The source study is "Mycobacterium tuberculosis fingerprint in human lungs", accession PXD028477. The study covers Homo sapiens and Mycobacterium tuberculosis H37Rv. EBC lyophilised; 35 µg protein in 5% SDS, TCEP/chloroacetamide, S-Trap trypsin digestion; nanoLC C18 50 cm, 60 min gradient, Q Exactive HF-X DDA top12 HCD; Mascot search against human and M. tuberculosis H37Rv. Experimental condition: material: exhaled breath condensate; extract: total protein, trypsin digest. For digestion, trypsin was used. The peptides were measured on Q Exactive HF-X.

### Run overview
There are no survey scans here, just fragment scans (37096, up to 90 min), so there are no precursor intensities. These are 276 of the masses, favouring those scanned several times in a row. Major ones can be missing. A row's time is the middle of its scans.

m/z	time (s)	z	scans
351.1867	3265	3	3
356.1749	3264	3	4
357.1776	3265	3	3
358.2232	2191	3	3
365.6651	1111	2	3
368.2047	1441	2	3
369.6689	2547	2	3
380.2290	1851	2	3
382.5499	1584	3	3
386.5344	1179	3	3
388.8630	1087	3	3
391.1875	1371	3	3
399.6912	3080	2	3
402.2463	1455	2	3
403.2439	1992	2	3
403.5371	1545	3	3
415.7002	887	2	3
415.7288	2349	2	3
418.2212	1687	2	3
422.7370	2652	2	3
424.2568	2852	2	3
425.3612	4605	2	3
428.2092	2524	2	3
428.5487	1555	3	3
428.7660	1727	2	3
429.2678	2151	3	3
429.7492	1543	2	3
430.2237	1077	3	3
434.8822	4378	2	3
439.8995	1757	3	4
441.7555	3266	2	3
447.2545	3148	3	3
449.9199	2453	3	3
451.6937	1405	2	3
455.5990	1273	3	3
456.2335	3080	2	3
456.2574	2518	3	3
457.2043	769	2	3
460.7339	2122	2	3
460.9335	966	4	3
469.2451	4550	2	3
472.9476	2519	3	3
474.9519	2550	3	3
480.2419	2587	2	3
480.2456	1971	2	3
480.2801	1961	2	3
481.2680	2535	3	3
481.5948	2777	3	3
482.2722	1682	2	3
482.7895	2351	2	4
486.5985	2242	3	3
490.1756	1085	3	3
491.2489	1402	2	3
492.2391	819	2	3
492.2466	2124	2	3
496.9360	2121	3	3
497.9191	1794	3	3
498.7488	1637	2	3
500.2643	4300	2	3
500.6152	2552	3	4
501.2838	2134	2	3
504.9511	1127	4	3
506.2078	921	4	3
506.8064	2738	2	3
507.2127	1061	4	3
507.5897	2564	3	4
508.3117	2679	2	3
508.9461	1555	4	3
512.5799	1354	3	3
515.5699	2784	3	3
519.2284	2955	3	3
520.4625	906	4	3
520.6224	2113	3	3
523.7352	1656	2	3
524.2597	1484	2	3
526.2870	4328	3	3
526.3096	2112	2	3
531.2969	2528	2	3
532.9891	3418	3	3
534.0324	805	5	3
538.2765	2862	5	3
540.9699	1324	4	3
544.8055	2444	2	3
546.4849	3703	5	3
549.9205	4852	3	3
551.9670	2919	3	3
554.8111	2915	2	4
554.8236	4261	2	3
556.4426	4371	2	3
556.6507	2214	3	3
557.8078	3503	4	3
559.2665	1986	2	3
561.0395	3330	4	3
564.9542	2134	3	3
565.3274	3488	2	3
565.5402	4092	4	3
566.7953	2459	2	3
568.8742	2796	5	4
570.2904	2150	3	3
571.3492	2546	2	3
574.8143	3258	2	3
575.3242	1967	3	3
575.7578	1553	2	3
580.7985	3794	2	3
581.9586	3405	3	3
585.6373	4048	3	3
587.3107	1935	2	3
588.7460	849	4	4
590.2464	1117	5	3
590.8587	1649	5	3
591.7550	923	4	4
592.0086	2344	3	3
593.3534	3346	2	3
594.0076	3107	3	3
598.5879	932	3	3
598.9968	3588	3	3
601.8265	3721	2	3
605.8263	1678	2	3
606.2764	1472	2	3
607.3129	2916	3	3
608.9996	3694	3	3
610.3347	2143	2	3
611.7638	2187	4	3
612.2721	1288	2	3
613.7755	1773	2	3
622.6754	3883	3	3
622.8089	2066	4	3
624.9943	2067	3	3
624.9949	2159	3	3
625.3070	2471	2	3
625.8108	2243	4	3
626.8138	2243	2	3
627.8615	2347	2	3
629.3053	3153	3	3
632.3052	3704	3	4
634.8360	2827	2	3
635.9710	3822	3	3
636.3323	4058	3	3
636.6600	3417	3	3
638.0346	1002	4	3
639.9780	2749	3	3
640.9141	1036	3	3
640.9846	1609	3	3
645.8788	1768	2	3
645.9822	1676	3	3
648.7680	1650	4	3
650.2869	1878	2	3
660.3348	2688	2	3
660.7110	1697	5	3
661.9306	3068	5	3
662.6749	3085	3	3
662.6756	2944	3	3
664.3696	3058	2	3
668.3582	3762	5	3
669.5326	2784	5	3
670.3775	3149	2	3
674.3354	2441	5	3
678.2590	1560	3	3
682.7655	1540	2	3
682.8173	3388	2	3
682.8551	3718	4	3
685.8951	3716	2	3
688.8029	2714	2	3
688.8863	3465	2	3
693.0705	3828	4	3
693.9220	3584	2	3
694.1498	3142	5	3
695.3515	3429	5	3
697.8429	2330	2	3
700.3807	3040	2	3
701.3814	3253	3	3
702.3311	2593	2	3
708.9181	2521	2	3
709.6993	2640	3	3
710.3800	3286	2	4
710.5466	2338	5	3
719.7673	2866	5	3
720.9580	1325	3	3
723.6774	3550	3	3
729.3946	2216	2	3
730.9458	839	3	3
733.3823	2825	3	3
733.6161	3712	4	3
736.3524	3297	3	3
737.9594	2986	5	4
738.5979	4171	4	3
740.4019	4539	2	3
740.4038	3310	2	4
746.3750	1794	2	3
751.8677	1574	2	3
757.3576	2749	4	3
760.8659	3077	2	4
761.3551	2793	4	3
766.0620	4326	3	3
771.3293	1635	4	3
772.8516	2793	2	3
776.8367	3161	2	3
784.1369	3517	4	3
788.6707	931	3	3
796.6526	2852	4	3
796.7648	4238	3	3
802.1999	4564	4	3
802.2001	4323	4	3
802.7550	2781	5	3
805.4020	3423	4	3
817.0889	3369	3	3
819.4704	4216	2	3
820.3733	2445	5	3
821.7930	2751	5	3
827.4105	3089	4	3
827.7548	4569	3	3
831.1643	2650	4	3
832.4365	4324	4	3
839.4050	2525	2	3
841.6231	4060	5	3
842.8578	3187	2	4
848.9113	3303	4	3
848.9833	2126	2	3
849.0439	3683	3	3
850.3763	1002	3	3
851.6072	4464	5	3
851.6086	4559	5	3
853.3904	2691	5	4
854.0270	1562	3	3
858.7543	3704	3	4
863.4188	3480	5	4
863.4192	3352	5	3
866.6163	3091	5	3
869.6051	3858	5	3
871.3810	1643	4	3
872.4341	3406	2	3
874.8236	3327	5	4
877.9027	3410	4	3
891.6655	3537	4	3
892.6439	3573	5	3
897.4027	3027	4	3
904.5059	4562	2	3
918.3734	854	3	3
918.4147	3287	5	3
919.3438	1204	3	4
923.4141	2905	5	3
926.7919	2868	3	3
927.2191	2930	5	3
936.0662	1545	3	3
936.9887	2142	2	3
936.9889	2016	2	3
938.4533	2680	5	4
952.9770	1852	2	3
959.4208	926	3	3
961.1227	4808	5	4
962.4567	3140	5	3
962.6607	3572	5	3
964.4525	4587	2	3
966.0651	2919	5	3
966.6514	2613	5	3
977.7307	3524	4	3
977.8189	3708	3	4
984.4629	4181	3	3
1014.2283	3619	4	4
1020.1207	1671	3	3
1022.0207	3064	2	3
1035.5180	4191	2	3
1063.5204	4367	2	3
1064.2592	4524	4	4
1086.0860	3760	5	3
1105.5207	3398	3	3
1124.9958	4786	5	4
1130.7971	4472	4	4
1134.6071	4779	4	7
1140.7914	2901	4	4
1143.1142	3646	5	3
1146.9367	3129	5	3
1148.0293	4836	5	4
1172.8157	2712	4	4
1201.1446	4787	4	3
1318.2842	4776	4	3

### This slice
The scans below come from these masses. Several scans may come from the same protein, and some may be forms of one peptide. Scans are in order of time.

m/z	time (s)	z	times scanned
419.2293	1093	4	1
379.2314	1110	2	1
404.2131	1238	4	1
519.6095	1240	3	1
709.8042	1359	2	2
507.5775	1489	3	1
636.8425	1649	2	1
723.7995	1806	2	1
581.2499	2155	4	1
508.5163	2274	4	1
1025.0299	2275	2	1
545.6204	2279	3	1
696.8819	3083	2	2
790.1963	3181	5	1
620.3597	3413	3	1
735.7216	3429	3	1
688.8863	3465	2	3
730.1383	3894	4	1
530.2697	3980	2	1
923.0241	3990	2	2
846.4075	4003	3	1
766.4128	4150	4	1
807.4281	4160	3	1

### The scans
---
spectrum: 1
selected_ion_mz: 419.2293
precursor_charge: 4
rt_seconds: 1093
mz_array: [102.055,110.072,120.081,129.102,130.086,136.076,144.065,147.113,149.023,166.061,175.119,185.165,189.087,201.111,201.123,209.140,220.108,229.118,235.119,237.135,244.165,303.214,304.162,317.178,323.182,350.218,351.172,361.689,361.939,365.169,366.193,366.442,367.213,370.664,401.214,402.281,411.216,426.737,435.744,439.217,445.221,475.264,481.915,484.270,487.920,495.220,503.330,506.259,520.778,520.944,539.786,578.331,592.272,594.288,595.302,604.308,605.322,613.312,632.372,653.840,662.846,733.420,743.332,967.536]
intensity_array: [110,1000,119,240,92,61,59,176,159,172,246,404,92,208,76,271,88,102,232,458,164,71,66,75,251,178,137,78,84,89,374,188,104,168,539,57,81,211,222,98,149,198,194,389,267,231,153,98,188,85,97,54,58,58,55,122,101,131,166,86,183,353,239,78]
Interpreted peaks:
102.055  E immonium
110.072  H immonium
129.102  y1-H2O
130.086  y1-NH3
147.113  y1
185.165  a2
201.123  internal TV
209.140  internal VH-CO
229.118  internal VE
235.119  internal PH
237.135  internal VH
303.214  y2
323.182  y8³⁺
350.218  b3
366.193  y9³⁺
367.213  y6²⁺
402.281  y3
426.737  y7-H2O²⁺
435.744  y7²⁺
475.264  y8-H2O²⁺
484.270  y8²⁺
487.920  y12³⁺
495.220  internal HVEE
503.330  y4
520.944  y13³⁺
539.786  y9-H2O²⁺
578.331  b5
604.308  y10-H2O²⁺
613.312  y10²⁺
632.372  y5
653.840  y11-H2O²⁺
662.846  y11²⁺
733.420  y6
967.536  y8
Call: LVHVEEPHTETVRK
Estimated confidence: 99%
Alternative assignments: none

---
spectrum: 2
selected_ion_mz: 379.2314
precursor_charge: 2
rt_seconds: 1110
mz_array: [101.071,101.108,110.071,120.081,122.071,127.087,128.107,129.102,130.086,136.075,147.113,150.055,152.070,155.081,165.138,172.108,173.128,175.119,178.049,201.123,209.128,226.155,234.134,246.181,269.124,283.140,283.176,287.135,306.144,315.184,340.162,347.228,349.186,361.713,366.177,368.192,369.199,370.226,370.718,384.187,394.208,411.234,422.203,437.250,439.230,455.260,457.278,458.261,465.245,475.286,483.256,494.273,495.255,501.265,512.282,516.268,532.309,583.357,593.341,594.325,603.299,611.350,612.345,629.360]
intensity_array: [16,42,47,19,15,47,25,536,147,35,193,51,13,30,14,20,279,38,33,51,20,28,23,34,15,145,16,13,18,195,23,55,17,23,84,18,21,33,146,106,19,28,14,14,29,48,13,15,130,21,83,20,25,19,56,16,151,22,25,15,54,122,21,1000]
Interpreted peaks:
101.071  Q immonium
101.108  a1
127.087  internal PG-CO
129.102  y1-H2O
130.086  y1-NH3
147.113  y1
155.081  internal PG
173.128  internal TV-CO
201.123  internal TV
209.128  b2-NH3
226.155  b2
246.181  y2
269.124  internal GQT-H2O
283.140  internal PGQ
283.176  b3
287.135  internal GQT
315.184  y6²⁺
347.228  y3
370.226  precursor-H2O²⁺
370.718  precursor-NH3²⁺
384.187  internal PGQT
394.208  b4-NH3
411.234  b4
457.278  y4-H2O
458.261  y4-NH3
475.286  y4
483.256  internal PGQTV
494.273  b5-H2O
495.255  b5-NH3
512.282  b5
532.309  y5
583.357  a6
593.341  b6-H2O
594.325  b6-NH3
611.350  b6
629.360  y6
Call: KPGQTVK
Estimated confidence: 99%
Alternative assignments: none

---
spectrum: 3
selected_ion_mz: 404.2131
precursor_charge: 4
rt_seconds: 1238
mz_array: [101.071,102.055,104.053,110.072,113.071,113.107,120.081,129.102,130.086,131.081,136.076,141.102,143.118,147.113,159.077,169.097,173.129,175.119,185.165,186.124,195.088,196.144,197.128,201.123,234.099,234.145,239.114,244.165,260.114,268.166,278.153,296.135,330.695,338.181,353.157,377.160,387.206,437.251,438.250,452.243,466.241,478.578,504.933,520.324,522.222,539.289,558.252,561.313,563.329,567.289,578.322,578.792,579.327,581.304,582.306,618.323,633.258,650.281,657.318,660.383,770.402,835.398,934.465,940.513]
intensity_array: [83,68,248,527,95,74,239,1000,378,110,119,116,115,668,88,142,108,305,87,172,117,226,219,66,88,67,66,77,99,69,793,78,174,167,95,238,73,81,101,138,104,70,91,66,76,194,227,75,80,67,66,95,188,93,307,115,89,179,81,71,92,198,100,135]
Interpreted peaks:
101.071  Q immonium
102.055  E immonium
104.053  M immonium
110.072  H immonium
129.102  y1-H2O
130.086  y1-NH3
131.081  a2
147.113  y1
159.077  b2
278.153  y2
296.135  internal GTH
353.157  internal GTHG
452.243  y11³⁺
504.933  y13³⁺
522.222  y4
558.252  internal K(cam)QED
567.289  b6
633.258  y5-NH3
650.281  y5
835.398  y6
934.465  y7
Call: TGTHGLLVK(cam)QEDMK
Estimated confidence: 90%
Alternative assignments: none

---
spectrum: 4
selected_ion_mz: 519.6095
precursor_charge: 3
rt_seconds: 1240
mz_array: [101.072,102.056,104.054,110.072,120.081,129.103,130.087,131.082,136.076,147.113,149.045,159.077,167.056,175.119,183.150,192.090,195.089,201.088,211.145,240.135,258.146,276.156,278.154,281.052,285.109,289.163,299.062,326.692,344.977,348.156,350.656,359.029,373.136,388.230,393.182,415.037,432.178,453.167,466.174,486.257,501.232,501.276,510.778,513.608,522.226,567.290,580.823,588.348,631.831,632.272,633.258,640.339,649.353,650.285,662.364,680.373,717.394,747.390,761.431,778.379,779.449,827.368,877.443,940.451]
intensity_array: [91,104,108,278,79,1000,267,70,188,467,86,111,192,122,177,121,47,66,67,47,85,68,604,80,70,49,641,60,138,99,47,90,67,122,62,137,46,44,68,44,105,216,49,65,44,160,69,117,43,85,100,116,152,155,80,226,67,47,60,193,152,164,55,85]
Against scan 3, this peptide measures about 57.02 Da lighter. The peaks in common include scan 3's b2, b6, y1, y2, y4 and y5. Moved by the same mass: scan 3's y6 to 778.379, y7 to 877.443.
Interpreted peaks:
101.072  Q immonium
102.056  E immonium
104.054  M immonium
110.072  H immonium
129.103  y1-H2O
130.087  y1-NH3
131.082  a2
147.113  y1
159.077  b2
195.089  internal HG
278.154  y2
373.136  internal QED
393.182  y3
501.232  internal KQED
513.608  precursor-H2O³⁺
522.226  y4
567.290  b6
580.823  y10²⁺
631.831  b12-NH3²⁺
632.272  y5-H2O
633.258  y5-NH3
640.339  b12²⁺
649.353  y11²⁺
650.285  y5
662.364  b7-H2O
680.373  b7
761.431  b8-H2O
778.379  y6
779.449  b8
877.443  y7
Call: TGTHGLLVKQEDMK
Estimated confidence: 99%
Alternative assignments: none

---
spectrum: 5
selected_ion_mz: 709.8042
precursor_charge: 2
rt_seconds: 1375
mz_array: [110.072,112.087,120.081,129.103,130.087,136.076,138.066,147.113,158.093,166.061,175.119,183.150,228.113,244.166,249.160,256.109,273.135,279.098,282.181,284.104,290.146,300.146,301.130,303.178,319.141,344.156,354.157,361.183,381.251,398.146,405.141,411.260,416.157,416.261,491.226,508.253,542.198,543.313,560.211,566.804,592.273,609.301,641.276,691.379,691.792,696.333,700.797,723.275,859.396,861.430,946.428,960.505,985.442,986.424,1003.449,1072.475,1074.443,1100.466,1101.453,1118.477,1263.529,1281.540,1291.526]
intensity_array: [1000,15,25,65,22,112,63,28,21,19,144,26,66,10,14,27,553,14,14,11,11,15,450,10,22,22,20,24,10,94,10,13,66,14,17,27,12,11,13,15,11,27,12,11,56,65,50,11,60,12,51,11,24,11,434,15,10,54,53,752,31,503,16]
Interpreted peaks:
110.072  H immonium
112.087  R-NH3 immonium
120.081  F immonium
136.076  Y immonium
158.093  y1-NH3
175.119  y1
273.135  a2
279.098  internal YD
301.130  b2
344.156  y3-NH3
361.183  y3
398.146  b3-H2O
416.157  b3
491.226  y4-NH3
508.253  y4
542.198  b5-H2O
560.211  b5
592.273  y5-NH3
609.301  y5
641.276  y11²⁺
696.333  y6
700.797  precursor-H2O²⁺
723.275  b6
859.396  y7
946.428  y8
985.442  y9-H2O
986.424  y9-NH3
1003.449  y9
1100.466  y10-H2O
1101.453  y10-NH3
1118.477  y10
1263.529  y11-H2O
1281.540  y11
Call: HYDGSYSTFGER
Estimated confidence: 99%
Alternative assignments: none

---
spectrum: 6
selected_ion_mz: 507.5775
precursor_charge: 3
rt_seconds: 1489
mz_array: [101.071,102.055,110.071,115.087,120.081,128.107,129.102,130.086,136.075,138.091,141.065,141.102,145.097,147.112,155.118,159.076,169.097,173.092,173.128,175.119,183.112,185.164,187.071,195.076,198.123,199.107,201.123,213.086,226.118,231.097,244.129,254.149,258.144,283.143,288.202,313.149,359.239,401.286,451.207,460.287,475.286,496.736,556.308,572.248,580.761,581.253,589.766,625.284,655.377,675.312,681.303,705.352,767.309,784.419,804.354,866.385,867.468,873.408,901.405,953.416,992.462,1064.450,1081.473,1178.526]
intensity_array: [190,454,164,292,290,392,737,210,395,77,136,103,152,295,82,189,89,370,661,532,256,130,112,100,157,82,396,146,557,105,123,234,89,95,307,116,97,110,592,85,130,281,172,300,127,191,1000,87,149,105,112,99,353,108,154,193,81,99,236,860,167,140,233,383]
Interpreted peaks:
101.071  Q immonium
173.128  a2
175.119  y1
183.112  b2-H2O
201.123  b2
226.118  internal TAA-H2O
244.129  internal TAA
254.149  b3-H2O
288.202  y2
313.149  internal PQS
359.239  y3
580.761  y8-H2O²⁺
581.253  y8-NH3²⁺
589.766  y8²⁺
625.284  y9²⁺
767.309  y4
866.385  y5
953.416  y6
1064.450  y7-NH3
1081.473  y7
1178.526  y8
Call: VTAAPQSVC(gsh)ALR
Estimated confidence: 90%
Alternative assignments: none

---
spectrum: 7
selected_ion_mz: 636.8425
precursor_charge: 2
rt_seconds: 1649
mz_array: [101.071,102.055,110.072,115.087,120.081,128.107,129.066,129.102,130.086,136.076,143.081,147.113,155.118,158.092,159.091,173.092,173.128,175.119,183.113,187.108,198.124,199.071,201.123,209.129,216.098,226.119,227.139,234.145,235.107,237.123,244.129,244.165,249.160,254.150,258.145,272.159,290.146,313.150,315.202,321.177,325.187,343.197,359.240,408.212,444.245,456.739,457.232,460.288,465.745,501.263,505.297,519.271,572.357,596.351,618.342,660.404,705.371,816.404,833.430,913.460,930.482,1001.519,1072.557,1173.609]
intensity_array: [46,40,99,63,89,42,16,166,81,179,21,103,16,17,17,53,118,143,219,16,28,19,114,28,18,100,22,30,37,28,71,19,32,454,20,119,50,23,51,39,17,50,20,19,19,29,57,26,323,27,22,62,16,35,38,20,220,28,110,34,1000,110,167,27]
Compared with scan 6, the neutral mass is about 248.04 Da lighter. Shared peaks include that scan's b2, y1 and y3. Shifted by that mass: that scan's y4 to 519.271, y5 to 618.342, y6 to 705.371, y7 to 833.430, y8 to 930.482.
Interpreted peaks:
101.071  Q immonium
115.087  internal AA-CO
143.081  internal AA
158.092  y1-NH3
173.092  internal TA
173.128  a2
175.119  y1
183.113  b2-H2O
187.108  internal SV
198.124  internal PQ-CO
201.123  b2
216.098  internal QS
226.119  internal PQ
244.129  internal TAA
244.165  a3
254.150  b3-H2O
272.159  b3
313.150  internal PQS
315.202  a4
325.187  b4-H2O
343.197  b4
359.240  y3
408.212  y7-H2O²⁺
456.739  y8-H2O²⁺
457.232  y8-NH3²⁺
465.745  y8²⁺
501.263  y9²⁺
519.271  y4
618.342  y5
705.371  y6
816.404  y7-NH3
833.430  y7
913.460  y8-NH3
930.482  y8
1001.519  y9
1072.557  y10
1173.609  y11
Call: VTAAPQSVC(cam)ALR
Estimated confidence: 99%
Alternative assignments: none

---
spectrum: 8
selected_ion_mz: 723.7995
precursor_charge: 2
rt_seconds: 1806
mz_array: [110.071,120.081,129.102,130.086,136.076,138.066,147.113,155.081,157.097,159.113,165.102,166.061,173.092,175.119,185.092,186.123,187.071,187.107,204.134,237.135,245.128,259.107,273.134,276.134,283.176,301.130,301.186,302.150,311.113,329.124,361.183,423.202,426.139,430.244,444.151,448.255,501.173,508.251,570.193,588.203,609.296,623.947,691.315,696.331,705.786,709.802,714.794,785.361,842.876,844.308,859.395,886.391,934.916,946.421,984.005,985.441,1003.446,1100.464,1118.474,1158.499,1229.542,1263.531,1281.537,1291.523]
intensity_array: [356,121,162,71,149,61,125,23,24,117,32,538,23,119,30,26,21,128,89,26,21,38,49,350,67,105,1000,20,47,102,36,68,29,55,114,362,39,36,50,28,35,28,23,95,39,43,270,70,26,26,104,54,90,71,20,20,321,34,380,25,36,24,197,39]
Against scan 5, this peptide measures about 27.99 Da heavier. Shared peaks include that scan's y4, y5, y6, y7, y8, y9, y10 and y11. Moved by the same mass: scan 5's b2 to 329.124, b3 to 444.151, b5 to 588.203.
Interpreted peaks:
110.071  H immonium
120.081  F immonium
136.076  Y immonium
138.066  a1
166.061  b1
175.119  y1
187.071  internal GE
301.130  a2
311.113  b2-H2O
329.124  b2
361.183  y3
426.139  b3-H2O
444.151  b3
501.173  b4
508.251  y4
570.193  b5-H2O
588.203  b5
609.296  y5
696.331  y6
714.794  precursor-H2O²⁺
859.395  y7
946.421  y8
985.441  y9-H2O
1003.446  y9
1100.464  y10-H2O
1118.474  y10
1263.531  y11-H2O
1281.537  y11
Call: (fo)-HYDGSYSTFGER
Estimated confidence: 90%
Alternative assignments: none

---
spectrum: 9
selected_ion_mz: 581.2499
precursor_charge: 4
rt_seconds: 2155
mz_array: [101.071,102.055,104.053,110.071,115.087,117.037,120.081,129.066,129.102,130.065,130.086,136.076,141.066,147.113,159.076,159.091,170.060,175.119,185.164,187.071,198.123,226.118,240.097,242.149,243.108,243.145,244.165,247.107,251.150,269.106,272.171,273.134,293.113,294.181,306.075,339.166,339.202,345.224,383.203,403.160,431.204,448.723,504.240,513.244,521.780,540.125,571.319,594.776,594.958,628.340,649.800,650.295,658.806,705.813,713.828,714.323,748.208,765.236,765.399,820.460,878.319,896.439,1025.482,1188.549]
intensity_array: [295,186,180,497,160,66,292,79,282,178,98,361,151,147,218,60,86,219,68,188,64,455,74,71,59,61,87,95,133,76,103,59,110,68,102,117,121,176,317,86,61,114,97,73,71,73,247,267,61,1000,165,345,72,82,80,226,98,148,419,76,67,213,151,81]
Interpreted peaks:
101.071  Q immonium
102.055  E immonium
104.053  M immonium
110.071  H immonium
136.076  Y immonium
159.076  internal EG-CO
175.119  y1
187.071  internal EG
198.123  internal PQ-CO
226.118  internal PQ
242.149  internal QL
269.106  internal MH
293.113  internal YE
339.202  internal PQL
345.224  y3
383.203  y7²⁺
448.723  y8²⁺
504.240  y9-H2O²⁺
513.244  y9²⁺
540.125  b2
571.319  y5
594.776  y10²⁺
594.958  y15³⁺
628.340  y6
649.800  y11-H2O²⁺
650.295  y11-NH3²⁺
658.806  y11²⁺
713.828  y12-H2O²⁺
714.323  y12-NH3²⁺
748.208  b4-NH3
765.236  b4
765.399  y7
878.319  b5
896.439  y8
1025.482  y9
1188.549  y10
Call: MC(gsh)PQLQQYEMHGPEGLR
Estimated confidence: 85%
Alternative assignments: none

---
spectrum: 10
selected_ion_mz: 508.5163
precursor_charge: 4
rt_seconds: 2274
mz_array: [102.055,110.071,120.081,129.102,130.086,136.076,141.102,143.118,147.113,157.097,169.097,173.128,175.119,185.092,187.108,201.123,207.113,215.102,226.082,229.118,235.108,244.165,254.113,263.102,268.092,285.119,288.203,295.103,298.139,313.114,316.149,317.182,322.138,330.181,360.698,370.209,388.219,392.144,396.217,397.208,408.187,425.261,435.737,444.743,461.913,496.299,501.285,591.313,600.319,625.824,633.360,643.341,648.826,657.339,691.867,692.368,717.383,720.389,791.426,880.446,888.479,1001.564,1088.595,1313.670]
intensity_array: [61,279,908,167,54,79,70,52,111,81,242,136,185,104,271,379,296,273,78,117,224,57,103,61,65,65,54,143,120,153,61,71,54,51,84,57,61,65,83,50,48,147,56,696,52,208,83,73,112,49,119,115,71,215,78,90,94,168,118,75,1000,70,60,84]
Interpreted peaks:
110.071  H immonium
120.081  F immonium
141.102  internal PA-CO
157.097  internal SP-CO
169.097  internal PA
173.128  internal LS-CO
175.119  y1
185.092  internal SP
187.108  a2
201.123  internal LS
207.113  internal SF-CO
215.102  b2
229.118  internal DL
235.108  internal SF
254.113  internal SPS(-h2o)
285.119  internal S(-h2o)QS
288.203  y2
298.139  internal DLS-H2O
316.149  internal DLS
317.182  y5²⁺
322.138  internal SFS
360.698  y6²⁺
396.217  y7²⁺
397.208  b4-H2O
425.261  y3
435.737  y8-H2O²⁺
444.743  y8²⁺
496.299  y4
501.285  y9²⁺
600.319  y11-NH3²⁺
633.360  y5
643.341  y12²⁺
691.867  y13²⁺
692.368  y13²⁺ 13C
720.389  y6
791.426  y7
888.479  y8
1001.564  y9
1088.595  y10
Call: VDLSFSPS(-h2o)QSLPASHAHLR
Estimated confidence: 75%
Alternative assignments: VDLSFSPSQS(-h2o)LPASHAHLR, probability 10%

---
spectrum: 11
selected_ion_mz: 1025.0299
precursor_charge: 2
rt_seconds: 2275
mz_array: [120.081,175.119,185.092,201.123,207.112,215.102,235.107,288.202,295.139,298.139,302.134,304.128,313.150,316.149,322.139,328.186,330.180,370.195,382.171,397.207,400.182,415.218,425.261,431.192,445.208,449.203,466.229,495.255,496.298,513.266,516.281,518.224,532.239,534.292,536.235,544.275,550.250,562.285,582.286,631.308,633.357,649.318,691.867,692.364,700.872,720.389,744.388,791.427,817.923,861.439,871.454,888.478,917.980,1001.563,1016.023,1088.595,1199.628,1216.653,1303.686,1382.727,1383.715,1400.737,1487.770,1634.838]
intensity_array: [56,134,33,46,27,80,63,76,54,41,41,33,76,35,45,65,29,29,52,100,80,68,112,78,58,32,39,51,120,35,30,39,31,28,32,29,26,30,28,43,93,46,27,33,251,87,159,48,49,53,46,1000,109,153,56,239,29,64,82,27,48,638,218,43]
Interpreted peaks:
120.081  F immonium
175.119  y1
185.092  internal SP
201.123  internal LS
207.112  internal SF-CO
215.102  b2
235.107  internal SF
288.202  y2
295.139  internal PSQ-H2O
298.139  internal DLS-H2O
304.128  internal SFS-H2O
313.150  internal PSQ
316.149  internal DLS
322.139  internal SFS
328.186  b3
397.207  b4-H2O
400.182  internal SPSQ
415.218  b4
425.261  y3
496.298  y4
513.266  internal PSQSL
534.292  a5
544.275  b5-H2O
562.285  b5
631.308  b6-H2O
633.357  y5
649.318  b6
691.867  y13-H2O²⁺
692.364  y13-NH3²⁺
700.872  y13²⁺
720.389  y6
744.388  y14²⁺
791.427  y7
817.923  y15²⁺
861.439  y16²⁺
871.454  y8-NH3
888.478  y8
917.980  y17²⁺
1001.563  y9
1016.023  precursor-H2O²⁺
1088.595  y10
1199.628  y11-NH3
1216.653  y11
1303.686  y12
1382.727  y13-H2O
1383.715  y13-NH3
1400.737  y13
1487.770  y14
1634.838  y15
Call: VDLSFSPSQSLPASHAHLR
Estimated confidence: 99%
Alternative assignments: none

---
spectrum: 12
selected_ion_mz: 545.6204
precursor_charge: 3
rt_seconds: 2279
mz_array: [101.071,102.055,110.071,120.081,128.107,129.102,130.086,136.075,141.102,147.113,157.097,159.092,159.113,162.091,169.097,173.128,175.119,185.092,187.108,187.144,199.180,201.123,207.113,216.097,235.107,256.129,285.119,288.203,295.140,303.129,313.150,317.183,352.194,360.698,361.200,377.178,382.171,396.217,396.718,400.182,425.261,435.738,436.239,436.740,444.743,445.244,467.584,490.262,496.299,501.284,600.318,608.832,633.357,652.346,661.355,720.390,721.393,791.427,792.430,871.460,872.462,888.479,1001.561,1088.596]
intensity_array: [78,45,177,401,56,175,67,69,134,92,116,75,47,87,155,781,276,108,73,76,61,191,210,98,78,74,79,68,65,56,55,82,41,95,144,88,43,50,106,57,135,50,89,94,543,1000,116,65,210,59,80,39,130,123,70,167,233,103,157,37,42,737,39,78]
Relative to scan 11, this peptide measures about 414.21 Da lighter. The peaks in common include that scan's y3, y4, y5, y6, y7, y8, y9 and y10. Shifted by that mass: scan 11's b6 to 235.107 (b2 here).
Interpreted peaks:
101.071  Q immonium
110.071  H immonium
120.081  F immonium
141.102  internal PA-CO
157.097  internal SP-CO
169.097  internal PA
173.128  internal SL-CO
175.119  y1
185.092  internal SP
201.123  internal SL
207.113  a2
216.097  internal SQ
235.107  b2
256.129  internal PAS
285.119  internal SQS-H2O
288.203  y2
295.140  internal PSQ-H2O
303.129  internal SQS
313.150  internal PSQ
317.183  y5²⁺
360.698  y6²⁺
396.217  y7²⁺
400.182  internal SPSQ
425.261  y3
435.738  y8-H2O²⁺
444.743  y8²⁺
467.584  y13³⁺
496.299  y4
501.284  y9²⁺
600.318  y11-NH3²⁺
608.832  y11²⁺
633.357  y5
652.346  y12²⁺
720.390  y6
791.427  y7
871.460  y8-NH3
888.479  y8
1001.561  y9
1088.596  y10
Call: FSPSQSLPASHAHLR
Estimated confidence: 99%
Alternative assignments: none

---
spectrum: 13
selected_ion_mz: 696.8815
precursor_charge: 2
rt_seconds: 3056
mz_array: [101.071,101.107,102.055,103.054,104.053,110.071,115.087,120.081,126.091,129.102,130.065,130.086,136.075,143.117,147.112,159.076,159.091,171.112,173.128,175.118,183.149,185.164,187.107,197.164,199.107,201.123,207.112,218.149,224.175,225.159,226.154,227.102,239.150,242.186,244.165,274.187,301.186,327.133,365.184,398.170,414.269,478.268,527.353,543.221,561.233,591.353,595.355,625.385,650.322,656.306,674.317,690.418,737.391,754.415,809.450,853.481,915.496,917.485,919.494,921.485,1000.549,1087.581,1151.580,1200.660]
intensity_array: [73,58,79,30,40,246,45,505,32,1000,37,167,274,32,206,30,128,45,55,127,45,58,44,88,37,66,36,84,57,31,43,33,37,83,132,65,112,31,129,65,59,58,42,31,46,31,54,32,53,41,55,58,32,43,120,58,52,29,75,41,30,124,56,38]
Interpreted peaks:
101.107  a1
104.053  M immonium
120.081  F immonium
129.102  y1-H2O
130.086  y1-NH3
136.075  Y immonium
147.112  y1
201.123  y2-NH3
218.149  y2
224.175  b2-H2O
225.159  b2-NH3
242.186  b2
301.186  y3-CH4SO
365.184  y3
398.170  internal SFY
414.269  y4-CH4SO
478.268  y4
527.353  y5-CH4SO
561.233  internal SFYY
591.353  y5
690.418  y6-CH4SO
737.391  y6-NH3
754.415  y6
853.481  y7-CH4SO
915.496  b7
917.485  y7
1000.549  y8-CH4SO
1087.581  y9-CH4SO
1151.580  y9
1200.660  y10-CH4SO
Call: KLSFYYLIM(ox)AK
Estimated confidence: 99%
Alternative assignments: none

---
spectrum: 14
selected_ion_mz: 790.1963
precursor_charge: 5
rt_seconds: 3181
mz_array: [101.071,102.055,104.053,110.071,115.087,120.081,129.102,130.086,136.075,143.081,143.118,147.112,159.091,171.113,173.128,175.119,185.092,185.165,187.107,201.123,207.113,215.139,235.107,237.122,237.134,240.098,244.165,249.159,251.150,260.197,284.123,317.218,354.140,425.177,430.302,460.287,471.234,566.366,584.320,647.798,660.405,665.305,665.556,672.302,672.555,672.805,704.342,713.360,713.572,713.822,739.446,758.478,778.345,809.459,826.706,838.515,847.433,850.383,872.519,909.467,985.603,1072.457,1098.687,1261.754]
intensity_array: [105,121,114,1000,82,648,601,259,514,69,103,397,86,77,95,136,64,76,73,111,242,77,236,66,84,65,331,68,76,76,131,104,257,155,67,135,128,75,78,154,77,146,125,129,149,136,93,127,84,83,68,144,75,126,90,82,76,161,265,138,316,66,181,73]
Interpreted peaks:
101.071  Q immonium
102.055  E immonium
104.053  M immonium
110.071  H immonium
120.081  F immonium
129.102  y1-H2O
130.086  y1-NH3
136.075  Y immonium
143.118  internal LG-CO
147.112  y1
171.113  internal LG
173.128  internal TV-CO
201.123  internal TV
207.113  a2
215.139  internal TL
235.107  b2
237.134  internal VH
251.150  internal HL
260.197  y2
317.218  y3
354.140  internal SHE
430.302  y4
471.234  b4
584.320  b5
647.798  b11²⁺
704.342  b12²⁺
713.360  b6
758.478  y8
826.706  b21³⁺
847.433  y23³⁺
850.383  b22³⁺
872.519  y9
985.603  y10
1098.687  y11
1261.754  y12
Call: SFVHLEPMSHELPC(cys)GHTQTVQAHYILNGGTLLGLK
Estimated confidence: 75%
Alternative assignments: none

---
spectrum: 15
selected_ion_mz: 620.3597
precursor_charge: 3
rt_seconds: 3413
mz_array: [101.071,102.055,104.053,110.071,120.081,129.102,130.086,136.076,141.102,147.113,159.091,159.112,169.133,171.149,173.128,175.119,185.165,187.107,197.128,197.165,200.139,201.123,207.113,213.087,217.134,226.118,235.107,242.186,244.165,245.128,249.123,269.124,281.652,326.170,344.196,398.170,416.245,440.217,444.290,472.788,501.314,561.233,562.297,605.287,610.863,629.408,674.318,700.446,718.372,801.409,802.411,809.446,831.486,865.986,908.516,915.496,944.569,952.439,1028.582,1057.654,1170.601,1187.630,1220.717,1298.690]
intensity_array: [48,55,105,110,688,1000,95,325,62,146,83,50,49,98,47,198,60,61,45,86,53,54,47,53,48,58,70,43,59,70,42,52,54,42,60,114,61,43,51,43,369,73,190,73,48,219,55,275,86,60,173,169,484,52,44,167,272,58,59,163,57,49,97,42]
Compared with scan 13, the neutral mass is about 466.31 Da heavier. Recurring here: that scan's b2 and b7. Shifted by that mass: scan 13's y3 to 831.486 (y8 here), y4 to 944.569 (y9 here), y5 to 1057.654 (y10 here), y6 to 1220.717 (y11 here).
Interpreted peaks:
104.053  M immonium
120.081  F immonium
136.076  Y immonium
173.128  internal LS-CO
175.119  y1
200.139  internal AK
201.123  internal LS
207.113  internal SF-CO
235.107  internal SF
242.186  b2
398.170  internal SFY
416.245  y8²⁺
440.217  internal YYL
444.290  y4
472.788  y9²⁺
501.314  y5
561.233  internal SFYY
610.863  y11²⁺
629.408  y6
700.446  y7
802.411  b6
809.446  y14²⁺
831.486  y8
865.986  y15²⁺
915.496  b7
944.569  y9
1028.582  b8
1057.654  y10
1220.717  y11
Call: KLSFYYLIMAKGGIVR
Estimated confidence: 99%
Alternative assignments: none

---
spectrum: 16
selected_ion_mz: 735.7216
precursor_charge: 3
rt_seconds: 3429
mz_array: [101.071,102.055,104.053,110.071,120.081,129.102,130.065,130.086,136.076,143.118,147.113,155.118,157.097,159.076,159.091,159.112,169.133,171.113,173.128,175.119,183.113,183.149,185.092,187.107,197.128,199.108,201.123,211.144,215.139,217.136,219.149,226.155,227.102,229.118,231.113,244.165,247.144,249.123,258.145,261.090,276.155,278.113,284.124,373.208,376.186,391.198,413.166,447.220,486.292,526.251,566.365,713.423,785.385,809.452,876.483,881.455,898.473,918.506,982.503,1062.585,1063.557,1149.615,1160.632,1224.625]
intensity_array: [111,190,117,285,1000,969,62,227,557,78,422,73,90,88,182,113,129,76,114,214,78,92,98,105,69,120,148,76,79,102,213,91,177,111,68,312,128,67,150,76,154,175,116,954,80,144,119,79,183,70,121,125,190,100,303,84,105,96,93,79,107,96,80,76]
Interpreted peaks:
102.055  E immonium
104.053  M immonium
129.102  y1-H2O
130.086  y1-NH3
136.076  Y immonium
147.113  y1
187.107  y3²⁺
217.136  a2
258.145  y2-H2O
276.155  y2
284.124  internal PDA
373.208  y3
391.198  internal YNL
413.166  internal PDAE
486.292  y4
526.251  internal PDAEL
713.423  y6
785.385  b7
876.483  y7
898.473  b8
1062.585  y9
1149.615  y10
Call: LMKPDAELSASSVYNLLPEK
Estimated confidence: 99%
Alternative assignments: none

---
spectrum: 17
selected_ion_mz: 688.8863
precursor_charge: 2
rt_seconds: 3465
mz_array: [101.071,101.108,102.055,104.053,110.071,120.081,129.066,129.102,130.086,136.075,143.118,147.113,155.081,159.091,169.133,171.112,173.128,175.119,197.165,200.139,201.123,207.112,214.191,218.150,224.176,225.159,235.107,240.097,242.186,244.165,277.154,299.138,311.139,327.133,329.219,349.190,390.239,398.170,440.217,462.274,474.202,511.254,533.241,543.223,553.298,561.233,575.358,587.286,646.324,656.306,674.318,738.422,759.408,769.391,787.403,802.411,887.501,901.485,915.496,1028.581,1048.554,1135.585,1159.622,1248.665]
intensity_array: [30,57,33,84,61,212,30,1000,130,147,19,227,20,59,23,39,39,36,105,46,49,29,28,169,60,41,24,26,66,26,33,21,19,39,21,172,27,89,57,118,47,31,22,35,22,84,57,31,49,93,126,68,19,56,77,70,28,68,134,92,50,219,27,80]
Against scan 13, the neutral mass is about 15.99 Da lighter. Shared peaks include that scan's b2, b7, y1 and y2. Shifted by that mass: that scan's y3 to 349.190, y4 to 462.274, y5 to 575.358, y6 to 738.422, y7 to 901.485.
Interpreted peaks:
101.108  a1
104.053  M immonium
120.081  F immonium
129.102  y1-H2O
130.086  y1-NH3
136.075  Y immonium
147.113  y1
200.139  y2-H2O
201.123  y2-NH3
207.112  internal SF-CO
214.191  a2
218.150  y2
224.176  b2-H2O
225.159  b2-NH3
235.107  internal SF
242.186  b2
277.154  internal YL
299.138  internal YY-CO
311.139  internal FY
327.133  internal YY
329.219  b3
349.190  y3
390.239  internal YLI
398.170  internal SFY
440.217  internal YYL
462.274  y4
474.202  internal FYY
511.254  internal LSFY
553.298  internal YYLI
561.233  internal SFYY
575.358  y5
587.286  internal FYYL
738.422  y6
802.411  b6
887.501  a7
901.485  y7
915.496  b7
1028.581  b8
1048.554  y8
1135.585  y9
1159.622  b9
1248.665  y10
Call: KLSFYYLIMAK
Estimated confidence: 99%
Alternative assignments: none

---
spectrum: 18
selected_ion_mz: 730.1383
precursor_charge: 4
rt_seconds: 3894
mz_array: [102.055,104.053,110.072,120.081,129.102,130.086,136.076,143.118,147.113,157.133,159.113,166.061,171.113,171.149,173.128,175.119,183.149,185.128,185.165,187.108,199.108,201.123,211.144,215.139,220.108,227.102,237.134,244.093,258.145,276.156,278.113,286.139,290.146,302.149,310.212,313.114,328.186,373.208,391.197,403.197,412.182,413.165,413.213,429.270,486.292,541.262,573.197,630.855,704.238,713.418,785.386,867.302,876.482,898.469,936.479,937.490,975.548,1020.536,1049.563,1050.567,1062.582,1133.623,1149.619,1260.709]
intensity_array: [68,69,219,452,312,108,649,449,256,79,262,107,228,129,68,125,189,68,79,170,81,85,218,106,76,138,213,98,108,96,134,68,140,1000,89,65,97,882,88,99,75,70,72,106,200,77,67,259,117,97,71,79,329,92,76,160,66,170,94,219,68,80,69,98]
Relative to scan 16, this peptide measures about 712.38 Da heavier. Shared peaks include scan 16's y2, y3, y3²⁺, y4, y6, y7, y9 and y10.
Interpreted peaks:
102.055  E immonium
104.053  M immonium
129.102  y1-H2O
130.086  y1-NH3
136.076  Y immonium
143.118  a2
147.113  y1
171.113  b2
187.108  y3²⁺
258.145  a3
276.156  y2
286.139  b3
373.208  y3
391.197  internal YNL
413.165  internal PDAE
486.292  y4
713.418  y6
876.482  y7
975.548  y8
1062.582  y9
1149.619  y10
Call: AVDQSVLLMKPDAELSASSVYNLLPEK
Estimated confidence: 90%
Alternative assignments: none

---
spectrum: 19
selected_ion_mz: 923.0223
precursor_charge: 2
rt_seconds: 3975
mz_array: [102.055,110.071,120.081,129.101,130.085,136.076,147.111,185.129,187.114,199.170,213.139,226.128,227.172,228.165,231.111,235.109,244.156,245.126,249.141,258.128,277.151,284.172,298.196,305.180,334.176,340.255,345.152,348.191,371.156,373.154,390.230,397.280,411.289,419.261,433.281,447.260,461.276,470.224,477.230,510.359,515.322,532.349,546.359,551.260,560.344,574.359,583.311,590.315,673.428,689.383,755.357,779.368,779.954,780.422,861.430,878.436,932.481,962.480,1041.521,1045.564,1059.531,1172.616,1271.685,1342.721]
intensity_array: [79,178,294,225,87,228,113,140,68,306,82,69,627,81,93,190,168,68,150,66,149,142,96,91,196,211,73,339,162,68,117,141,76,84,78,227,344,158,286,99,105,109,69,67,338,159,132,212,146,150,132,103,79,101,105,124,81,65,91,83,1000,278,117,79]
Interpreted peaks:
129.101  y1-H2O
130.085  y1-NH3
136.076  Y immonium
147.111  y1
227.172  b2
305.180  y3
334.176  internal YAV
348.191  internal IYA
371.156  internal PTGD
447.260  internal IYAV
461.276  internal LIYA
470.224  internal PTGDV
477.230  y5
574.359  b5
583.311  internal PTGDVI
590.315  y6
673.428  b6
689.383  y7
861.430  y9
962.480  y10
1041.521  y11-H2O
1059.531  y11
1172.616  y12
1271.685  y13
1342.721  y14
Call: LLIYAVLPTGDVIGDSAK
Estimated confidence: 99%
Alternative assignments: none

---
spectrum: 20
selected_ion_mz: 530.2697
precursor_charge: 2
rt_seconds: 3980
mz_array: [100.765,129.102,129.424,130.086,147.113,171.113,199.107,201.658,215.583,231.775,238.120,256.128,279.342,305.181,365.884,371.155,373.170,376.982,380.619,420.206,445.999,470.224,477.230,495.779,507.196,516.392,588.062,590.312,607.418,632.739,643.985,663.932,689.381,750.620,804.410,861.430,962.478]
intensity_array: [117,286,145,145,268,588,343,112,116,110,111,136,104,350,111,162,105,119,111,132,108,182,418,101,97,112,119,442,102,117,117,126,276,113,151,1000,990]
Relative to scan 19, the neutral mass is about 785.51 Da lighter. Shared peaks include that scan's y1, y3, y5, y6, y7, y9 and y10.
Interpreted peaks:
129.102  y1-H2O
130.086  y1-NH3
147.113  y1
171.113  a2
199.107  b2
238.120  b3-H2O
256.128  b3
305.181  y3
371.155  b4
373.170  internal TGDV
420.206  y4
470.224  b5
477.230  y5
590.312  y6
689.381  y7
804.410  y8
861.430  y9
962.478  y10
Call: PTGDVIGDSAK
Estimated confidence: 99%
Alternative assignments: none

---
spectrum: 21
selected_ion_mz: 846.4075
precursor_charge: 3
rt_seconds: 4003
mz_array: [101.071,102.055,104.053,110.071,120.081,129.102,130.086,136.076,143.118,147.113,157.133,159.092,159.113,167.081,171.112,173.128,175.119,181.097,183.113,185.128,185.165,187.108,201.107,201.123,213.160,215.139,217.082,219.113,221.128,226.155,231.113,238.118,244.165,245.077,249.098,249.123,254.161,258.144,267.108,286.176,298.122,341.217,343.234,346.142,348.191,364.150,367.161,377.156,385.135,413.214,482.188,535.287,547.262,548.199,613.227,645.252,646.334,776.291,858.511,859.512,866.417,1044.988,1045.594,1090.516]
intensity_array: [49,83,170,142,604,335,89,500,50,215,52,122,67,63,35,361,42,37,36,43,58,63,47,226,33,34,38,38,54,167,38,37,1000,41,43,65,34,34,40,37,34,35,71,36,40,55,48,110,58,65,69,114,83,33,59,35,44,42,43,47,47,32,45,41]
Interpreted peaks:
102.055  E immonium
110.071  H immonium
120.081  F immonium
129.102  y1-H2O
130.086  y1-NH3
143.118  internal VA-CO
147.113  y1
171.112  internal VA
173.128  a2
183.113  b2-H2O
185.165  internal VL-CO
201.123  b2
213.160  internal VL
217.082  internal TD
219.113  internal AF
221.128  internal FT-CO
226.155  y2-H2O
231.113  internal FT-H2O
244.165  y2
249.123  internal FT
343.234  y3
346.142  internal FTD-H2O
348.191  b3
364.150  internal FTD
866.417  y15²⁺
1044.988  y18²⁺
1090.516  y9
Call: SLFTDLEAENDVLHC(cys)VAFAVPK
Estimated confidence: 35%
Alternative assignments: none

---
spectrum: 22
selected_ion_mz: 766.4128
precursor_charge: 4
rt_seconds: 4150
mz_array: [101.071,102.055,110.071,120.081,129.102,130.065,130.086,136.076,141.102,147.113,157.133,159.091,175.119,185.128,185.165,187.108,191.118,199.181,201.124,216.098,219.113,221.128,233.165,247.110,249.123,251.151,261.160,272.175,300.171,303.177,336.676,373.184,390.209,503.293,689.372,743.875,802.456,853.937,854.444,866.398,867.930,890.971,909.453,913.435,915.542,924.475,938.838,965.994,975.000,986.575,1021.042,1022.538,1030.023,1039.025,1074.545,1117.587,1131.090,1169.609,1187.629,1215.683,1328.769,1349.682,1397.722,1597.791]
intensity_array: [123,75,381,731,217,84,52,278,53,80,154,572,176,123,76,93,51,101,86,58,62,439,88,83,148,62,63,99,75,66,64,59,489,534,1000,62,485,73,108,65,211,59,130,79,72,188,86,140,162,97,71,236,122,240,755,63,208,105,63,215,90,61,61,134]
Interpreted peaks:
101.071  Q immonium
102.055  E immonium
110.071  H immonium
120.081  F immonium
136.076  Y immonium
157.133  internal AL-CO
159.091  W immonium
175.119  y1
185.128  internal AL
191.118  internal FA-CO
201.124  internal LS
216.098  internal SQ
219.113  internal FA
221.128  a2
233.165  internal IF-CO
249.123  b2
251.151  internal HI
261.160  internal IF
272.175  internal IW-CO
300.171  internal IW
303.177  y2
336.676  y5-NH3²⁺
373.184  y3-NH3
390.209  y3
503.293  y4
689.372  y5
802.456  y6
867.930  b15²⁺
890.971  y15²⁺
909.453  b8
915.542  y7
924.475  b16²⁺
938.838  y24³⁺
965.994  b17-H2O²⁺
975.000  b17²⁺
986.575  y8
1021.042  y17²⁺
1022.538  b9
1030.023  b18-H2O²⁺
1039.025  b18²⁺
1074.545  b19²⁺
1131.090  b20²⁺
1169.609  b10
1187.629  b21²⁺
1215.683  y10
1328.769  y11
1397.722  b12
1597.791  b14
Call: TFAQARAYIFIDEAHITQALIWLSQR
Estimated confidence: 99%
Alternative assignments: none

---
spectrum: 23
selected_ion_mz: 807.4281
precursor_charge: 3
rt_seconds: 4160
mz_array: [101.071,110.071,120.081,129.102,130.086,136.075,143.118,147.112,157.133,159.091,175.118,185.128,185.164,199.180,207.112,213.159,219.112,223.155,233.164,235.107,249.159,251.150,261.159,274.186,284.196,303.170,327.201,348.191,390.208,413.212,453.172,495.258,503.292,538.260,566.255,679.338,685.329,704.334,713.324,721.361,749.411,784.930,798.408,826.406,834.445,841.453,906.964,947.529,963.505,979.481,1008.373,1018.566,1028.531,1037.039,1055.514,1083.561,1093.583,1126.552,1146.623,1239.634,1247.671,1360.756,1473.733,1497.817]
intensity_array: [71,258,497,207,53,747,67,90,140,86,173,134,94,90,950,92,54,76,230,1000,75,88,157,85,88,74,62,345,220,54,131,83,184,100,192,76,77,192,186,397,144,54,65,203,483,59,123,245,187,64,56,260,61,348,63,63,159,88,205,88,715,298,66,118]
Relative to scan 22, this peptide measures about 642.36 Da lighter. Recurring here: scan 22's y1, y3 and y4.
Interpreted peaks:
101.071  Q immonium
110.071  H immonium
120.081  F immonium
136.075  Y immonium
157.133  internal AL-CO
159.091  W immonium
175.118  y1
185.128  internal AL
207.112  a2
223.155  internal HI-CO
233.164  internal IF-CO
235.107  b2
251.150  internal HI
261.159  internal IF
348.191  b3
390.208  y3
453.172  internal DEAH
495.258  b4
503.292  y4
704.334  y5-NH3
721.361  y5
749.411  y12²⁺
784.930  y13²⁺
834.445  y6
841.453  b15-H2O²⁺
906.964  y15²⁺
947.529  y7
963.505  y16²⁺
1018.566  y8
1028.531  y17-NH3²⁺
1037.039  y17²⁺
1093.583  y18²⁺
1146.623  y9
1247.671  y10
1360.756  y11
1473.733  b13
1497.817  y12
Call: AYIFIDEAHITQALIW(diox)LSQR
Estimated confidence: 90%
Alternative assignments: none

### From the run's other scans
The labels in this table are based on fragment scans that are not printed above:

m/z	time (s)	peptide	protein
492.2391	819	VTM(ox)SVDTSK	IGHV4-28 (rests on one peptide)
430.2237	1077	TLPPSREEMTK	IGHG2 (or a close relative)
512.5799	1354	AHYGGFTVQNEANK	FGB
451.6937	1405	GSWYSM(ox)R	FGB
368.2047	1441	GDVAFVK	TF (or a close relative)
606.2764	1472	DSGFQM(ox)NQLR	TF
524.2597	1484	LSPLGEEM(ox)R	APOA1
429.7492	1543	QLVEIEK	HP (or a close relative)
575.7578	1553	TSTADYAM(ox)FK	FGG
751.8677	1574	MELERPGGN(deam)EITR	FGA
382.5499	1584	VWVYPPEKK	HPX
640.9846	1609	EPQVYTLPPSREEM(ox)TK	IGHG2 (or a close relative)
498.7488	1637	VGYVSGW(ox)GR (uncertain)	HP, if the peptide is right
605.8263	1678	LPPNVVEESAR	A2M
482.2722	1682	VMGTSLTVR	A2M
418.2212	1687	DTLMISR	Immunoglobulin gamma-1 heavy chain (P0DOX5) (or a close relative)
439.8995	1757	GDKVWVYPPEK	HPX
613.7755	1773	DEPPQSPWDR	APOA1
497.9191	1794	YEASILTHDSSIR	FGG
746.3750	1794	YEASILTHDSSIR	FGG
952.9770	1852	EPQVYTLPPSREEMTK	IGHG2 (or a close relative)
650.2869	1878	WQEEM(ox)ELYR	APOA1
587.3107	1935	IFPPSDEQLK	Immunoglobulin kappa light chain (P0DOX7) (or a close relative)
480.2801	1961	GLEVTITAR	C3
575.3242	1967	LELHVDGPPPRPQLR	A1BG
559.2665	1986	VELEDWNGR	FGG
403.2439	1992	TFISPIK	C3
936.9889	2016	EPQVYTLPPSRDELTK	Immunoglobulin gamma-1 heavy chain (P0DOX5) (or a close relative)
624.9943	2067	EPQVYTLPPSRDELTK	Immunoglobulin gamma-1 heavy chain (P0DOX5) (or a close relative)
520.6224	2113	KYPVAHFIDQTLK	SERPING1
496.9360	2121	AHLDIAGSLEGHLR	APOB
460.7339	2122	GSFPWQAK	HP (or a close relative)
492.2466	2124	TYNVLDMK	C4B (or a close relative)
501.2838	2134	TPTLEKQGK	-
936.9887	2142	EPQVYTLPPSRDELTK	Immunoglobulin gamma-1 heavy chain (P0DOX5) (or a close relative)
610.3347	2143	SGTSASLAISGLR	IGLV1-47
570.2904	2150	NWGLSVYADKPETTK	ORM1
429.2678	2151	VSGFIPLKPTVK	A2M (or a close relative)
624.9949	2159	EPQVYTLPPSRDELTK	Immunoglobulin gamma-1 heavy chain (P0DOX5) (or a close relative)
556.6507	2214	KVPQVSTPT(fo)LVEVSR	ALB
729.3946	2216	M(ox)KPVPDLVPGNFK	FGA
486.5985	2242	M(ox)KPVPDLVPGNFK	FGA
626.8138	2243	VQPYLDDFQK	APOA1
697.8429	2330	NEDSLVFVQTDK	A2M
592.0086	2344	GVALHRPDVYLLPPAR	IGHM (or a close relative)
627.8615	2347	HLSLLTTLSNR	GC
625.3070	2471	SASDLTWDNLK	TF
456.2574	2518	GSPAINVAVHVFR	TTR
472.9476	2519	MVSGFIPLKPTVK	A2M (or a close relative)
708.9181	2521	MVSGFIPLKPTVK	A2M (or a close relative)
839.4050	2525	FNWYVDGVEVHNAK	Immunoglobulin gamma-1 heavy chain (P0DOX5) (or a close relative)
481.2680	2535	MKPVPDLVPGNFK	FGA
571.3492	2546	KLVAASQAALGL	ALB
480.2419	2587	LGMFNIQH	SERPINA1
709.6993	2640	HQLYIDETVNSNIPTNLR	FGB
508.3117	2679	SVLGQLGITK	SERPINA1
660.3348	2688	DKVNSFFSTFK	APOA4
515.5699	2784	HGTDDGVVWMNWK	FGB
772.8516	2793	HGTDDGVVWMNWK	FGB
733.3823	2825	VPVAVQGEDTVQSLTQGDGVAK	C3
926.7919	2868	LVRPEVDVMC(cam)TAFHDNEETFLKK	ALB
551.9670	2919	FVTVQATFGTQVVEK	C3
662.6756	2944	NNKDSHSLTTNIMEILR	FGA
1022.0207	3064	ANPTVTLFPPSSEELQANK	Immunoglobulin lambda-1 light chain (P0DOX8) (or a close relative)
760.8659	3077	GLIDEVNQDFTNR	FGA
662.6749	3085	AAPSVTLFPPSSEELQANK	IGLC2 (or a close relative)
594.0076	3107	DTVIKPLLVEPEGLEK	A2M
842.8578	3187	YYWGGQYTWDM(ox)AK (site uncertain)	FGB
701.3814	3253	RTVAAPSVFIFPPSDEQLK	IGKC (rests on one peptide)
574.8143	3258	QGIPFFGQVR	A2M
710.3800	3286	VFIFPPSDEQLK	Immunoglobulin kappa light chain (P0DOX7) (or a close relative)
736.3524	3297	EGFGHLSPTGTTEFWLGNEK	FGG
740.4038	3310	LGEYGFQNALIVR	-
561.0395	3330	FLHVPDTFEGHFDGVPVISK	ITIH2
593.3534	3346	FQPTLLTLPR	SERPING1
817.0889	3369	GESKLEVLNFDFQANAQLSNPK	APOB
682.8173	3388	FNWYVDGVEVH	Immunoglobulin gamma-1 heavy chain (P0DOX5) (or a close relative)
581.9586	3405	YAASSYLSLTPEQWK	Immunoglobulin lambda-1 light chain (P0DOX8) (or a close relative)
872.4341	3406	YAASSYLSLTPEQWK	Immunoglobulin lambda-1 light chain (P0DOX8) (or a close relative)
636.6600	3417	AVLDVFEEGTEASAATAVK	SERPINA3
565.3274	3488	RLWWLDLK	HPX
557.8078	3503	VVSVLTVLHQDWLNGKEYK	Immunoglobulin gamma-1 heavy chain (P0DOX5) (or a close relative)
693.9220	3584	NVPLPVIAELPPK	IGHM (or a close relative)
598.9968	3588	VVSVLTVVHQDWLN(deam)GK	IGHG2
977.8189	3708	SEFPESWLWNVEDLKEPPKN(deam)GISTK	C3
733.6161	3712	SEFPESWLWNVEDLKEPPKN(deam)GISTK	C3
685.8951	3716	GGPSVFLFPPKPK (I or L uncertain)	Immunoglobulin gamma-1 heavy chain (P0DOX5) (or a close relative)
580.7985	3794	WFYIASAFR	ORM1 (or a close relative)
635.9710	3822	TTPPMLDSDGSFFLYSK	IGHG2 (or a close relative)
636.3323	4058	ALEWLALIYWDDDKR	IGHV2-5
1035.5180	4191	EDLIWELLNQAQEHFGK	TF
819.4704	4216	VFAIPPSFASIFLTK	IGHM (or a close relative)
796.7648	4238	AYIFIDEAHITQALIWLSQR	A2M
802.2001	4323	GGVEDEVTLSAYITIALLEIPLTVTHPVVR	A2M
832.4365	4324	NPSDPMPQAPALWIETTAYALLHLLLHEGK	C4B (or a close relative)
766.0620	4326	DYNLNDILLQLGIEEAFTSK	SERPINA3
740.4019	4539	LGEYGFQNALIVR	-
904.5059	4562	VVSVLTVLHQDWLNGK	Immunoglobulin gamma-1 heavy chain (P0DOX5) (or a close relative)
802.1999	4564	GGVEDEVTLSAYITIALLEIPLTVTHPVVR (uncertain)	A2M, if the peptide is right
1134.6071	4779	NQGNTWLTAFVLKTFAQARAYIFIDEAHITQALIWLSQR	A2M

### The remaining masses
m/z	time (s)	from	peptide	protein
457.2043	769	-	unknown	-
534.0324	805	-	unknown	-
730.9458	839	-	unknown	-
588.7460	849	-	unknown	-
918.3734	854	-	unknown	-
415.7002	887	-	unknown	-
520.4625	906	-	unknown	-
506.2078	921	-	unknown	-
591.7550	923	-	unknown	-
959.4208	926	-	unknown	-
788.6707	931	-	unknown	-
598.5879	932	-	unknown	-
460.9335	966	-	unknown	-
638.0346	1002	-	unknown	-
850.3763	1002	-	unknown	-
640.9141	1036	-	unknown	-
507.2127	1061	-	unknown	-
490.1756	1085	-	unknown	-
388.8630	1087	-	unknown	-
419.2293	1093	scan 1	LVHVEEPHTETVRK	A2M
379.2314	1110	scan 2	KPGQTVK	A2M
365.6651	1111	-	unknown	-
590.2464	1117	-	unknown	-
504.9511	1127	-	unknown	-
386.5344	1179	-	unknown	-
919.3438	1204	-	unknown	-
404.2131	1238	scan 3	TGTHGLLVK(cam)QEDMK	A2M
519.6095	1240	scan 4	TGTHGLLVKQEDMK	A2M
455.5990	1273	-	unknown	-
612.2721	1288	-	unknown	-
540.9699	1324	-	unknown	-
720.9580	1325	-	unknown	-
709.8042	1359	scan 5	HYDGSYSTFGER	A2M
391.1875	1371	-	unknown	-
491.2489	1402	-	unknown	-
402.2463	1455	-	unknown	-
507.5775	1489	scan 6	VTAAPQSVC(gsh)ALR	A2M
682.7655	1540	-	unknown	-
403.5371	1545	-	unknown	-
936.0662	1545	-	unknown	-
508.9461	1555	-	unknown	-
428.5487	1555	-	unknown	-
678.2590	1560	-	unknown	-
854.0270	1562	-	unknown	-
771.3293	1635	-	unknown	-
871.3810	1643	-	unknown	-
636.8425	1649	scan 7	VTAAPQSVC(cam)ALR	A2M
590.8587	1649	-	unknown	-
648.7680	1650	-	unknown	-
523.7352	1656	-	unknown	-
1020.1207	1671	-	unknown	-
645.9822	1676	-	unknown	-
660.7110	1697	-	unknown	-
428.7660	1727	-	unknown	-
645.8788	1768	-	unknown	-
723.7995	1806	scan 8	(fo)-HYDGSYSTFGER	A2M
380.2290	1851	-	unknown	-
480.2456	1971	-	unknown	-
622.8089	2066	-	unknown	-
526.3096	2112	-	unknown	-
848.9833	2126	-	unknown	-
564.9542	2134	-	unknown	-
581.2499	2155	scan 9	MC(gsh)PQLQQYEMHGPEGLR	A2M
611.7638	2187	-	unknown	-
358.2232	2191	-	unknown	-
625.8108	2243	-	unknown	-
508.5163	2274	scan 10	VDLSFSPS(-h2o)QSLPASHAHLR (site uncertain)	A2M
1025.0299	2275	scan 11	VDLSFSPSQSLPASHAHLR	A2M
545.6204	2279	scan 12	FSPSQSLPASHAHLR	A2M
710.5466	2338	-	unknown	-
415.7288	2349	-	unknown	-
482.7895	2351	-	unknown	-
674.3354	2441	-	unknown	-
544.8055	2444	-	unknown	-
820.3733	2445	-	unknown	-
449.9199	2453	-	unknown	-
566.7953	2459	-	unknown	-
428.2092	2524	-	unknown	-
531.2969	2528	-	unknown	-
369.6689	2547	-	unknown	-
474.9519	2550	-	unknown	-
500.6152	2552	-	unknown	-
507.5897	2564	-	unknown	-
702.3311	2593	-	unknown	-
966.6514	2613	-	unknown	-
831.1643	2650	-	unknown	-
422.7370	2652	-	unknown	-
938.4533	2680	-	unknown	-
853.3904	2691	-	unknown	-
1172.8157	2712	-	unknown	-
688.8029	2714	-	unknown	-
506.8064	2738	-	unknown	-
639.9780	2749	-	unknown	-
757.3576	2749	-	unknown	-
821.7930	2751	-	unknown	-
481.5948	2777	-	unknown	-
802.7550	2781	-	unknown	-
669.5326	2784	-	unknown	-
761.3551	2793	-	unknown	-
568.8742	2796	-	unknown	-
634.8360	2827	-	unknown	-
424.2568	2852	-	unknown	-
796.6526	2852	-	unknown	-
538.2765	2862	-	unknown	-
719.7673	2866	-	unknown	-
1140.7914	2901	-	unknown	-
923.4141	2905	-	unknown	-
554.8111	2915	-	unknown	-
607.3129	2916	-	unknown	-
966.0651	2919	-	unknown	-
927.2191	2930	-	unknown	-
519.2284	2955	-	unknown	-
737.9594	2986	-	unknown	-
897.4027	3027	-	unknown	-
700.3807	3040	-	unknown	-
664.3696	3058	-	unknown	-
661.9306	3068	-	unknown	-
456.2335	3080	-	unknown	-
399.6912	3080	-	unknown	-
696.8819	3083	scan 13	KLSFYYLIM(ox)AK	A2M
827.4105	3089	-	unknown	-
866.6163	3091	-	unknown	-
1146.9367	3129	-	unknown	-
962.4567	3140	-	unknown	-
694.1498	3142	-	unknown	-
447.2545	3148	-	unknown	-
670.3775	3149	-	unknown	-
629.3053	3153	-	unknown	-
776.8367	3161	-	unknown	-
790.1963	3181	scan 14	SFVHLEPMSHELPC(cys)GHTQTVQAHYILNGGTLLGLK (uncertain)	A2M, if the peptide is right
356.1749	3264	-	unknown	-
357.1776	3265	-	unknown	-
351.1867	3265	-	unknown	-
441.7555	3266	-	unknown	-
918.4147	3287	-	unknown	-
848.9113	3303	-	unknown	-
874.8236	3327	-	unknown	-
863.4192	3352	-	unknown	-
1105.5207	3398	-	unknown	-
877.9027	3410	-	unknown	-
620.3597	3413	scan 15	KLSFYYLIMAKGGIVR	A2M
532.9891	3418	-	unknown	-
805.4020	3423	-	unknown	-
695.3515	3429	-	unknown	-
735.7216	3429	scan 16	LMKPDAELSASSVYNLLPEK	A2M
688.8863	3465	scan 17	KLSFYYLIMAK	A2M
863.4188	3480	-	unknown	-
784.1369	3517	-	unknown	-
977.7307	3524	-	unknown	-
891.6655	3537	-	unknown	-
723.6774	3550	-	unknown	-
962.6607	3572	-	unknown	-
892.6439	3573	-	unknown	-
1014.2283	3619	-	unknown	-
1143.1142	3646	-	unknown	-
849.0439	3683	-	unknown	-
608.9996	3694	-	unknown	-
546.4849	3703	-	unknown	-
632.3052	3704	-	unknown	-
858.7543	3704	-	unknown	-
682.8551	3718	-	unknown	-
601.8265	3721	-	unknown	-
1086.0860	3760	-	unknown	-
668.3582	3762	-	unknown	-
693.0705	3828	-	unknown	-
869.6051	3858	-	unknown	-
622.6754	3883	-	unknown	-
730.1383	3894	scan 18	AVDQSVLLMKPDAELSASSVYNLLPEK	A2M
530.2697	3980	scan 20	PTGDVIGDSAK	A2M
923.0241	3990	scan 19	LLIYAVLPTGDVIGDSAK	A2M
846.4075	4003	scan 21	SLFTDLEAENDVLHC(cys)VAFAVPK (only a guess)	A2M, if the peptide is right
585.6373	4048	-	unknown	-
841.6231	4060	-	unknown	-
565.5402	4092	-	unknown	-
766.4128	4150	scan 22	TFAQARAYIFIDEAHITQALIWLSQR	A2M
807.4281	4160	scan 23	AYIFIDEAHITQALIW(diox)LSQR	A2M
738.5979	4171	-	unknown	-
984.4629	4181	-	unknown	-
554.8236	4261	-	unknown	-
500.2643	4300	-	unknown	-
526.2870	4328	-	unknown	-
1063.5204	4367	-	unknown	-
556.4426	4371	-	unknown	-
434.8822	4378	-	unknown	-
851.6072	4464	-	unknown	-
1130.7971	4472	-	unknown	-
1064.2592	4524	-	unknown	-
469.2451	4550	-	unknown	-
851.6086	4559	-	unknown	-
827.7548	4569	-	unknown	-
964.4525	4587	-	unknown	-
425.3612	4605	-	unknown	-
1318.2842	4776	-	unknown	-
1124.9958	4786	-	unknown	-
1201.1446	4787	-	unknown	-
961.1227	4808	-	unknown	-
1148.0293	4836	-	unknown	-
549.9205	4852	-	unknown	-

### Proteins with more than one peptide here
- Scans 1, 2, 3, 4, 5, 6, 7, 8, 9, 10, 11, 12, 13, 15, 16, 17, 18, 19, 20, 22 and 23: 16 peptides of Alpha-2-macroglobulin (A2M, P01023). These scans cover residues 139-145, 492-521, 540-557, 568-625, 688-704, 720-733, 1020-1031 and 1048-1073 of its 1474 residues. Scans 14 and 21 may belong here too.